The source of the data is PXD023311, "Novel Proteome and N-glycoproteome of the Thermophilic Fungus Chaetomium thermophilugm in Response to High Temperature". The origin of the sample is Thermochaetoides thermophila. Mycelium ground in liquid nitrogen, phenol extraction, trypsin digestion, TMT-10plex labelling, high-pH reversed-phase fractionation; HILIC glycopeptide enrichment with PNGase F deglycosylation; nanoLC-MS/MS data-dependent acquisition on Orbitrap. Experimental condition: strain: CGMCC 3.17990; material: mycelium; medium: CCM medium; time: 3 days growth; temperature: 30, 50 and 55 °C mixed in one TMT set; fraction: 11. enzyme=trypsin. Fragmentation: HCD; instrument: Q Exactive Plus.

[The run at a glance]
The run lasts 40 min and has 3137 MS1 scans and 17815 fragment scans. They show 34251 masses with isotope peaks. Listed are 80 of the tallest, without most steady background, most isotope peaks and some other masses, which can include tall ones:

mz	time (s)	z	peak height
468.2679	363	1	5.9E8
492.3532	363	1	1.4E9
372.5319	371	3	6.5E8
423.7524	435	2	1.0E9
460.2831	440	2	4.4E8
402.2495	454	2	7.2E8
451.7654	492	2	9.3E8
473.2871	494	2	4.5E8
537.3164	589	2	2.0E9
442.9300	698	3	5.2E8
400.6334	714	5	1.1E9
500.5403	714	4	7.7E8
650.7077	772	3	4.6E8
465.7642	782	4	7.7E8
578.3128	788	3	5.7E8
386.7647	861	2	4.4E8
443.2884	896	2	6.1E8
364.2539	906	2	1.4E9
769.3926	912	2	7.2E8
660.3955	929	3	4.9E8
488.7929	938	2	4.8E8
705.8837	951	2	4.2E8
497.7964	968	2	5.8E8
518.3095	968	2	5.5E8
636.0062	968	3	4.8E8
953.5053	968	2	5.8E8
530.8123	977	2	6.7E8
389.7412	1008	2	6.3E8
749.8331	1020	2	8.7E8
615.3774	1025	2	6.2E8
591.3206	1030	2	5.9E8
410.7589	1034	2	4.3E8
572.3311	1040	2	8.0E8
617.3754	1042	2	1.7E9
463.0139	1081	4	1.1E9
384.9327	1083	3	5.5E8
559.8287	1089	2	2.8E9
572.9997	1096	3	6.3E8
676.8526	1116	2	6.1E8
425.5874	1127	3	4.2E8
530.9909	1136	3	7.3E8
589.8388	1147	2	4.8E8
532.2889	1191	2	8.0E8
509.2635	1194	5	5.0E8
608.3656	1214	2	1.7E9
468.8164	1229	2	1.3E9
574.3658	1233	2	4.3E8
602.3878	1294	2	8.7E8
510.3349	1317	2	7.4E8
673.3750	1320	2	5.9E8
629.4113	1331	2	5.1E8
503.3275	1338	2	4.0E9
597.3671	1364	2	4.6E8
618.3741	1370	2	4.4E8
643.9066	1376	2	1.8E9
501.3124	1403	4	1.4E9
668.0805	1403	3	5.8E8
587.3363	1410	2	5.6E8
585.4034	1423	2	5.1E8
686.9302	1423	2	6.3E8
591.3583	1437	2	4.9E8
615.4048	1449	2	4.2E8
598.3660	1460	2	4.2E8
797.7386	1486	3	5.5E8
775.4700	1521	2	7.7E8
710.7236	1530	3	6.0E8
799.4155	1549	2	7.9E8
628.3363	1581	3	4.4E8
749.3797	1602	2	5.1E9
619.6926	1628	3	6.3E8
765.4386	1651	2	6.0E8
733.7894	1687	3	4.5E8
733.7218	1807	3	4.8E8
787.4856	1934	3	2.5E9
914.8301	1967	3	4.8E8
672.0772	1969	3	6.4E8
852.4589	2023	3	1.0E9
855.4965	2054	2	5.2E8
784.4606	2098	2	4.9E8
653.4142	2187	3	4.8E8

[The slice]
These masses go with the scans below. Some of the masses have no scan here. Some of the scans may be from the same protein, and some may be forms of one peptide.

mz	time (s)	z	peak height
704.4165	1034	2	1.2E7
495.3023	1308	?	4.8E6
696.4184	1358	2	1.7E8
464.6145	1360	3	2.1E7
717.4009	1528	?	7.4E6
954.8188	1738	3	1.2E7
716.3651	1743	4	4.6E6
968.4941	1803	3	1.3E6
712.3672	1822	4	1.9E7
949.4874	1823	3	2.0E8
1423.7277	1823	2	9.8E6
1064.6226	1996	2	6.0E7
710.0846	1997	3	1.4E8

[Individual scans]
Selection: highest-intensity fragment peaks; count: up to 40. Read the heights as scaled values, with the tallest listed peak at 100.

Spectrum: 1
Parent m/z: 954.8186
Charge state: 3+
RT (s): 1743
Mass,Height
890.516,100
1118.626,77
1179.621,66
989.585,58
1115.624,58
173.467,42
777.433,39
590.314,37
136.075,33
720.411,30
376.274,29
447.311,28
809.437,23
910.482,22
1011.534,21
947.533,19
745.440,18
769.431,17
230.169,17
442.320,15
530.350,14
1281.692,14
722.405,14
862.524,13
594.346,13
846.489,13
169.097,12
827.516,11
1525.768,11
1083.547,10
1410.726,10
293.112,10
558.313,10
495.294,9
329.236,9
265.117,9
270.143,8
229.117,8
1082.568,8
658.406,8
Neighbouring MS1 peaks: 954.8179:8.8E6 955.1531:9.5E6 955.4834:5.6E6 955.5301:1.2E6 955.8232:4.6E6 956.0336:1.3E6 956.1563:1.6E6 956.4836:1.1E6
Sequence: (tmt)-VLYDGLVEYEDGTPATTSQM(ox)AK(tmt) (0.99)
From: quinol--cytochrome-c reductase (CTHT_0059510, G0SES2, Chaetomium thermophilum)
Fragment annotation:
136.075 → imm. Y
169.097 → int. PA
229.117 → int. VE
230.169 → whole tag
265.117 → int. EY-CO
270.143 → int. TPA
293.112 → int. EY
329.236 → b1
376.274 → y1
442.320 → b2
447.311 → y2
530.350 → y3-CH4SO
558.313 → y9-CH4SO(2+)
590.314 → y9(2+)
594.346 → y3
658.406 → y4-CH4SO
720.411 → b4
722.405 → y4
745.440 → y5-CH4SO
777.433 → b5
809.437 → y5
846.489 → y6-CH4SO
862.524 → a6
890.516 → b6
910.482 → y6
947.533 → y7-CH4SO
989.585 → b7
1011.534 → y7
1082.568 → y8
1115.624 → y9-CH4SO
1118.626 → b8
1179.621 → y9
1281.692 → b9
1410.726 → b10
1525.768 → b11

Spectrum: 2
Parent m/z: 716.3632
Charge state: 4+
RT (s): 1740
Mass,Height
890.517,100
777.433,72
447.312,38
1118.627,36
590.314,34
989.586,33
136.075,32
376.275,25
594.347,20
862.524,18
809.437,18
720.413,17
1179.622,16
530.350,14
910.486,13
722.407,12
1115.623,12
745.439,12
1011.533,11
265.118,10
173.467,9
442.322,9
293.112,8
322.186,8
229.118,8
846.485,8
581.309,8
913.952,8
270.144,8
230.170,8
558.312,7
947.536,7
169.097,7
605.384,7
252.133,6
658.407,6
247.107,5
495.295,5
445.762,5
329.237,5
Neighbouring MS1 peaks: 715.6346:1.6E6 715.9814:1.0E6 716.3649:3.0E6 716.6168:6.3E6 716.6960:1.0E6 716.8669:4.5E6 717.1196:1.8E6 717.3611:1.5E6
Same neutral mass as scan 1, in a different charge state and at about the same time. Recurring here: scan 1's y2, y3, y4, y5, y6, y7, y9 and y9(2+).
Sequence: (tmt)-VLYDGLVEYEDGTPATTSQM(ox)AK(tmt) (0.99)
From: quinol--cytochrome-c reductase (CTHT_0059510, G0SES2, Chaetomium thermophilum)
Fragment annotation:
136.075 → imm. Y
169.097 → int. PA
229.118 → int. VE
230.170 → whole tag
252.133 → int. TPA-H2O
265.118 → int. EY-CO
270.144 → int. TPA
293.112 → int. EY
329.237 → b1
376.275 → y1
442.322 → b2
447.312 → y2
530.350 → y3-CH4SO
558.312 → y9-CH4SO(2+)
581.309 → y9-H2O(2+)
590.314 → y9(2+)
594.347 → y3
605.384 → b3
658.407 → y4-CH4SO
720.413 → b4
722.407 → y4
745.439 → y5-CH4SO
777.433 → b5
809.437 → y5
846.485 → y6-CH4SO
862.524 → a6
890.517 → b6
910.486 → y6
947.536 → y7-CH4SO
989.586 → b7
1011.533 → y7
1115.623 → y9-CH4SO
1118.627 → b8
1179.622 → y9

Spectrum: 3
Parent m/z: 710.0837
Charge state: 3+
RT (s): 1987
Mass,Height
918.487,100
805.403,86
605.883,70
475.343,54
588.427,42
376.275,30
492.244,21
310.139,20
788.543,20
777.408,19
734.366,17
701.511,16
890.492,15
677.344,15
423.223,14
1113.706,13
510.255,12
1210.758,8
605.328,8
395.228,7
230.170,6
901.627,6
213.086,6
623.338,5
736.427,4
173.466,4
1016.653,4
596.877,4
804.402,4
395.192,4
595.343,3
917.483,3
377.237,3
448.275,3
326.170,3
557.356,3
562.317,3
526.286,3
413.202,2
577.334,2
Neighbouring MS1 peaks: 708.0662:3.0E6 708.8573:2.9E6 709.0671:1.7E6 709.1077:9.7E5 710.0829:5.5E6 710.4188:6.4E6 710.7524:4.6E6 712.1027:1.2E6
Sequence: (tmt)-FANN(deam)GALPPDLSLIVK(tmt) (0.98)
From: quinol--cytochrome-c reductase (CTHT_0059510, G0SES2, Chaetomium thermophilum)
Fragment annotation:
213.086 → int. PD
230.170 → whole tag
310.139 → int. PPD
326.170 → int. PDL
376.275 → y1
377.237 → b1
413.202 → int. PDLS
423.223 → int. LPPD
448.275 → b2
475.343 → y2
510.255 → int. PPDLS
526.286 → int. PDLSL
557.356 → y8(2+)
562.317 → b3
588.427 → y3
596.877 → y9-H2O(2+)
605.883 → y9(2+)
623.338 → int. PPDLSL
677.344 → b4
701.511 → y4
734.366 → b5
777.408 → a6
788.543 → y5
805.403 → b6
890.492 → a7
901.627 → y6
918.487 → b7
1016.653 → y7
1113.706 → y8
1210.758 → y9

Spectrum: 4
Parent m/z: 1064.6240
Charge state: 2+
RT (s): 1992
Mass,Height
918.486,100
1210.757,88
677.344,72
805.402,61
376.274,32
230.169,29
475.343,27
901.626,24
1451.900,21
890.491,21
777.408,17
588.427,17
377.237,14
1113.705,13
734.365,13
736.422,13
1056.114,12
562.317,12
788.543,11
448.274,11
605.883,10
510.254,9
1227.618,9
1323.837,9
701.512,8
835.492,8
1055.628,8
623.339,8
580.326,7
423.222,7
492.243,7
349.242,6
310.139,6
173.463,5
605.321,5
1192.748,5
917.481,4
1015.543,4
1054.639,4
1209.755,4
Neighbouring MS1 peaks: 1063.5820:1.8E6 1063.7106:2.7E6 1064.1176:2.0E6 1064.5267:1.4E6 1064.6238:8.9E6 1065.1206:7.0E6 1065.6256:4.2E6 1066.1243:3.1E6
Same neutral mass as scan 3, at another charge and at about the same time. Shared peaks include that scan's y2, y3, y4, y5, y6, y8, y9 and y9(2+).
Sequence: (tmt)-FANN(deam)GALPPDLSLIVK(tmt) (0.99)
From: quinol--cytochrome-c reductase (CTHT_0059510, G0SES2, Chaetomium thermophilum)
Fragment annotation:
230.169 → whole tag
310.139 → int. PPD
349.242 → a1
376.274 → y1
377.237 → b1
423.222 → int. LPPD
448.274 → b2
475.343 → y2
510.254 → int. PPDLS
562.317 → b3
588.427 → y3
605.883 → y9(2+)
623.339 → int. PPDLSL
677.344 → b4
701.512 → y4
734.365 → b5
777.408 → a6
788.543 → y5
805.402 → b6
890.491 → a7
901.626 → y6
918.486 → b7
1015.543 → b8
1056.114 → precursor-NH3(2+)
1113.705 → y8
1192.748 → y9-H2O
1210.757 → y9
1227.618 → b10
1323.837 → y10
1451.900 → y12

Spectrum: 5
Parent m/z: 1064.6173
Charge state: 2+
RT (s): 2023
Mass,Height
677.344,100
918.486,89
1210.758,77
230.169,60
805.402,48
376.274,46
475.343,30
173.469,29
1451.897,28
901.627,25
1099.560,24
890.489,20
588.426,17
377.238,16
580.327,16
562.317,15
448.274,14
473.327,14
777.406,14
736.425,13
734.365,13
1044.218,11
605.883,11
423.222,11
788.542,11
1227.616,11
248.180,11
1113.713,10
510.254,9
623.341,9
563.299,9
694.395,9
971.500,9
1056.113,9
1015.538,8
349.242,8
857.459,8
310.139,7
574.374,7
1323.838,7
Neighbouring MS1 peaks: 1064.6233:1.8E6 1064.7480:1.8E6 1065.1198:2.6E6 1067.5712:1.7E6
The same neutral mass as scan 3, at another charge. The peaks in common include scan 3's y1, y2, y3, y5, y6, y8, y9 and y9(2+).
Sequence: (tmt)-FANN(deam)GALPPDLSLIVK(tmt) (0.98)
From: quinol--cytochrome-c reductase (CTHT_0059510, G0SES2, Chaetomium thermophilum)
Fragment annotation:
230.169 → whole tag
310.139 → int. PPD
349.242 → a1
376.274 → y1
377.238 → b1
423.222 → int. LPPD
448.274 → b2
475.343 → y2
510.254 → int. PPDLS
562.317 → b3
588.426 → y3
605.883 → y9(2+)
623.341 → int. PPDLSL
677.344 → b4
734.365 → b5
777.406 → a6
788.542 → y5
805.402 → b6
890.489 → a7
901.627 → y6
918.486 → b7
1015.538 → b8
1056.113 → precursor-NH3(2+)
1113.713 → y8
1210.758 → y9
1227.616 → b10
1323.838 → y10
1451.897 → y12

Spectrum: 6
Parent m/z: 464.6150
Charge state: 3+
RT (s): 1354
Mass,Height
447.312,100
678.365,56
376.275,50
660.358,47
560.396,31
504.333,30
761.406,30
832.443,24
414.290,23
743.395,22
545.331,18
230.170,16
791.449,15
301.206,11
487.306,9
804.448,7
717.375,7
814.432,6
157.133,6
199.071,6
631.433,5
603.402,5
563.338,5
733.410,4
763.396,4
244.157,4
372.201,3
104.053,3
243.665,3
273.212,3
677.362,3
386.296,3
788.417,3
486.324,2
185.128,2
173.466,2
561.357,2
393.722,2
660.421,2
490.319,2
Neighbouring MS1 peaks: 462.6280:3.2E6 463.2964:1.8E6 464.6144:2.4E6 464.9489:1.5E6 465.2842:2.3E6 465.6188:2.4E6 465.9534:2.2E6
Sequence: (tmt)-ALMDTAIAK(tmt) (0.99)
From: SGNH hydrolase-type esterase domain-containing protein (CTHT_0024070, G0S548, Chaetomium thermophilum)
Fragment annotation:
104.053 → imm. M
157.133 → int. AI-CO
185.128 → int. AI
230.170 → whole tag
273.212 → a1
301.206 → b1
376.275 → y1
386.296 → a2
414.290 → b2
447.312 → y2
545.331 → b3
560.396 → y3
631.433 → y4
660.358 → b4
733.410 → a5
743.395 → b5-H2O
761.406 → b5
804.448 → a6
814.432 → b6-H2O
832.443 → b6

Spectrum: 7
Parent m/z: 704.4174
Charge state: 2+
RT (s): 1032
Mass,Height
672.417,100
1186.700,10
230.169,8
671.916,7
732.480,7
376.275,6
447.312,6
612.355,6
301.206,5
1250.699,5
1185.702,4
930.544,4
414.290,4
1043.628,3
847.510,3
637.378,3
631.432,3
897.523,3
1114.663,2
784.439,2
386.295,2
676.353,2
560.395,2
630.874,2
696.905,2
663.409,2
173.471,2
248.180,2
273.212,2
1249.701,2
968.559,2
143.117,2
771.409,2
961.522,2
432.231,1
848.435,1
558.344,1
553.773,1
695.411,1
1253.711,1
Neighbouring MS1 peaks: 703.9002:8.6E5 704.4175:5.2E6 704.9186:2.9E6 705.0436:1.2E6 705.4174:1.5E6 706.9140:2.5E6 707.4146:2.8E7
Compared with scan 6, this peptide measures about 16.00 Da heavier. Recurring here: scan 6's b1, b2, y1, y2, y3 and y4. Shifted by that mass: that scan's b4 to 676.353, b6 to 848.435.
Sequence: (tmt)-ALM(ox)DTAIAK(tmt) (0.99)
From: SGNH hydrolase-type esterase domain-containing protein (CTHT_0024070, G0S548, Chaetomium thermophilum)
Fragment annotation:
230.169 → whole tag
273.212 → a1
301.206 → b1
376.275 → y1
386.295 → a2
414.290 → b2
447.312 → y2
560.395 → y3
612.355 → b4-CH4SO
631.432 → y4
672.417 → precursor-CH4SO(2+)
676.353 → b4
695.411 → precursor-H2O(2+)
732.480 → y5
784.439 → b6-CH4SO
847.510 → y6
848.435 → b6
897.523 → b7-CH4SO
930.544 → y7-CH4SO
961.522 → b7
968.559 → b8-CH4SO
1043.628 → y8-CH4SO

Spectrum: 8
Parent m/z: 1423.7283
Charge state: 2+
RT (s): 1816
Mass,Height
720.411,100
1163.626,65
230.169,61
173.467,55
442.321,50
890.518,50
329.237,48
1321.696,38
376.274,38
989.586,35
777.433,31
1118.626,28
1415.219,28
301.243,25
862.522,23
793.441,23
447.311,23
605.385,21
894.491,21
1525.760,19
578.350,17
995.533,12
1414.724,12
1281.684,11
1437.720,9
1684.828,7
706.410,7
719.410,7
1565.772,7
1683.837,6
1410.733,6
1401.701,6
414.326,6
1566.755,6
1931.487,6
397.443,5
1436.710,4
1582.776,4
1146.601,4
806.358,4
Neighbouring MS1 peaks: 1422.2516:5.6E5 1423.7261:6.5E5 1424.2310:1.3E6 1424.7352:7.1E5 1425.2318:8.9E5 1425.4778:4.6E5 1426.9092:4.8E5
Relative to scan 2, this peptide measures about 15.98 Da lighter. Shared peaks include scan 2's b3, b4, b5, b6, b7, b8, y1 and y2. Shifted by that mass: scan 2's y4 to 706.410, y5 to 793.441, y6 to 894.491, y7 to 995.533, y9 to 1163.626.
Sequence: (tmt)-VLYDGLVEYEDGTPATTSQMAK(tmt) (0.99)
From: quinol--cytochrome-c reductase (CTHT_0059510, G0SES2, Chaetomium thermophilum)
Fragment annotation:
230.169 → whole tag
301.243 → a1
329.237 → b1
376.274 → y1
414.326 → a2
442.321 → b2
447.311 → y2
578.350 → y3
605.385 → b3
706.410 → y4
720.411 → b4
777.433 → b5
793.441 → y5
862.522 → a6
890.518 → b6
894.491 → y6
989.586 → b7
995.533 → y7
1118.626 → b8
1146.601 → y9-NH3
1163.626 → y9
1281.684 → b9
1321.696 → y11
1410.733 → b10
1414.724 → precursor-H2O(2+)
1415.219 → precursor-NH3(2+)
1436.710 → y12
1525.760 → b11
1565.772 → y13
1582.776 → b12
1683.837 → b13
1684.828 → b13 M+1

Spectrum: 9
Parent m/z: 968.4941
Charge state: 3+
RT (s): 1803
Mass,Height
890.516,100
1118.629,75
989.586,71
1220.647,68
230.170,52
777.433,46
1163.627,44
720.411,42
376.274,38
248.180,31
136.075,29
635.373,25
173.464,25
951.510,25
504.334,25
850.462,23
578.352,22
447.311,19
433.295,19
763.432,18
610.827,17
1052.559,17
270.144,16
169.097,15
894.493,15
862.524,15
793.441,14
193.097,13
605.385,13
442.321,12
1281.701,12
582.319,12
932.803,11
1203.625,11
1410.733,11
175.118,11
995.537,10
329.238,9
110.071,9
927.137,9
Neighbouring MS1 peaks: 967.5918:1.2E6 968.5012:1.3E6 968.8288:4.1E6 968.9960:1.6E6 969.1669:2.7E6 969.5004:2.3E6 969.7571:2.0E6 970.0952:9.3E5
Relative to scan 8, the neutral mass is about 57.02 Da heavier. Shared peaks include scan 8's b5, b6, b7, b8, b9, b10, y1 and y2. Shifted by that mass: that scan's y3 to 635.373, y4 to 763.432, y5 to 850.462, y6 to 951.510, y7 to 1052.559.
Sequence: (tmt)-VLYDGLVEYEDGTPATTSQM(cam)AK(tmt) (0.70)
From: quinol--cytochrome-c reductase (CTHT_0059510, G0SES2, Chaetomium thermophilum), if the peptide is right
Fragment annotation:
136.075 → imm. Y
169.097 → int. PA
230.170 → whole tag
270.144 → int. TPA
329.238 → b1
376.274 → y1
442.321 → b2
447.311 → y2
605.385 → b3
610.827 → y9(2+)
635.373 → y3
720.411 → b4
763.432 → y4
777.433 → b5
850.462 → y5
862.524 → a6
890.516 → b6
951.510 → y6
989.586 → b7
1052.559 → y7
1118.629 → b8
1203.625 → y9-NH3
1220.647 → y9
1281.701 → b9
1410.733 → b10

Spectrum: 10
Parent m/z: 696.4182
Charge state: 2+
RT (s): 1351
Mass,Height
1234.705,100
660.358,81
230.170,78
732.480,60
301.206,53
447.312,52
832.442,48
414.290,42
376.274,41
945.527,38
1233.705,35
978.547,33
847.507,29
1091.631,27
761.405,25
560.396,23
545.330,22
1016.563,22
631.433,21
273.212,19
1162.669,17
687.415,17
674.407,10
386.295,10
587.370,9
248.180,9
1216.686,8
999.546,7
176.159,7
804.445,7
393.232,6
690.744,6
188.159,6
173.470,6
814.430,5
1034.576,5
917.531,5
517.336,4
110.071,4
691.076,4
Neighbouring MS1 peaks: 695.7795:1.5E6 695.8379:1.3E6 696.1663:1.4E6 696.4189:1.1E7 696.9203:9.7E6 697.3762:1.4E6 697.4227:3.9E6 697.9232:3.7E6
Same neutral mass as scan 6, at another charge and at about the same time. Shared peaks include scan 6's b3, b4, b5, b6, y1, y2, y3 and y4.
Sequence: (tmt)-ALMDTAIAK(tmt) (0.99)
From: SGNH hydrolase-type esterase domain-containing protein (CTHT_0024070, G0S548, Chaetomium thermophilum)
Fragment annotation:
230.170 → whole tag
273.212 → a1
301.206 → b1
376.274 → y1
386.295 → a2
414.290 → b2
447.312 → y2
517.336 → a3
545.330 → b3
560.396 → y3
631.433 → y4
660.358 → b4
687.415 → precursor-H2O(2+)
732.480 → y5
761.405 → b5
804.445 → a6
814.430 → b6-H2O
832.442 → b6
847.507 → y6
917.531 → a7
945.527 → b7
978.547 → y7
1016.563 → b8
1091.631 → y8

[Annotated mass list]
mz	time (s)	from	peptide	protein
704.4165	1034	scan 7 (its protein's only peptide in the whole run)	(tmt)-ALM(ox)DTAIAK(tmt)	SGNH hydrolase-type esterase domain-containing protein (G0S548) (rests on one peptide)
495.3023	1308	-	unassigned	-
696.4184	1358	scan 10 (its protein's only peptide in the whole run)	(tmt)-ALMDTAIAK(tmt)	SGNH hydrolase-type esterase domain-containing protein (G0S548) (rests on one peptide)
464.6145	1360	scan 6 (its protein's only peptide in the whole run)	(tmt)-ALMDTAIAK(tmt)	SGNH hydrolase-type esterase domain-containing protein (G0S548) (rests on one peptide)
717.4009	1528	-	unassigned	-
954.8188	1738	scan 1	(tmt)-VLYDGLVEYEDGTPATTSQM(ox)AK(tmt)	quinol--cytochrome-c reductase (G0SES2)
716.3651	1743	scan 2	(tmt)-VLYDGLVEYEDGTPATTSQM(ox)AK(tmt)	quinol--cytochrome-c reductase (G0SES2)
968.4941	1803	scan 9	(tmt)-VLYDGLVEYEDGTPATTSQM(cam)AK(tmt) (uncertain)	quinol--cytochrome-c reductase (G0SES2), if the peptide is right
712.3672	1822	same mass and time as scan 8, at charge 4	(tmt)-VLYDGLVEYEDGTPATTSQMAK(tmt)	quinol--cytochrome-c reductase (G0SES2)
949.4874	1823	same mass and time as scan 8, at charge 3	(tmt)-VLYDGLVEYEDGTPATTSQMAK(tmt)	quinol--cytochrome-c reductase (G0SES2)
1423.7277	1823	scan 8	(tmt)-VLYDGLVEYEDGTPATTSQMAK(tmt)	quinol--cytochrome-c reductase (G0SES2)
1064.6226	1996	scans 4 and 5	(tmt)-FANN(deam)GALPPDLSLIVK(tmt)	quinol--cytochrome-c reductase (G0SES2)
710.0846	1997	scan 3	(tmt)-FANN(deam)GALPPDLSLIVK(tmt)	quinol--cytochrome-c reductase (G0SES2)

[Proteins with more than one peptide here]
- Scans 1, 2, 3, 4, 5 and 8: 2 peptides of quinol--cytochrome-c reductase (CTHT_0059510, G0SES2, Chaetomium thermophilum). These scans cover residues 177-192 and 238-259 of its 324 residues. Scan 9 may belong here too.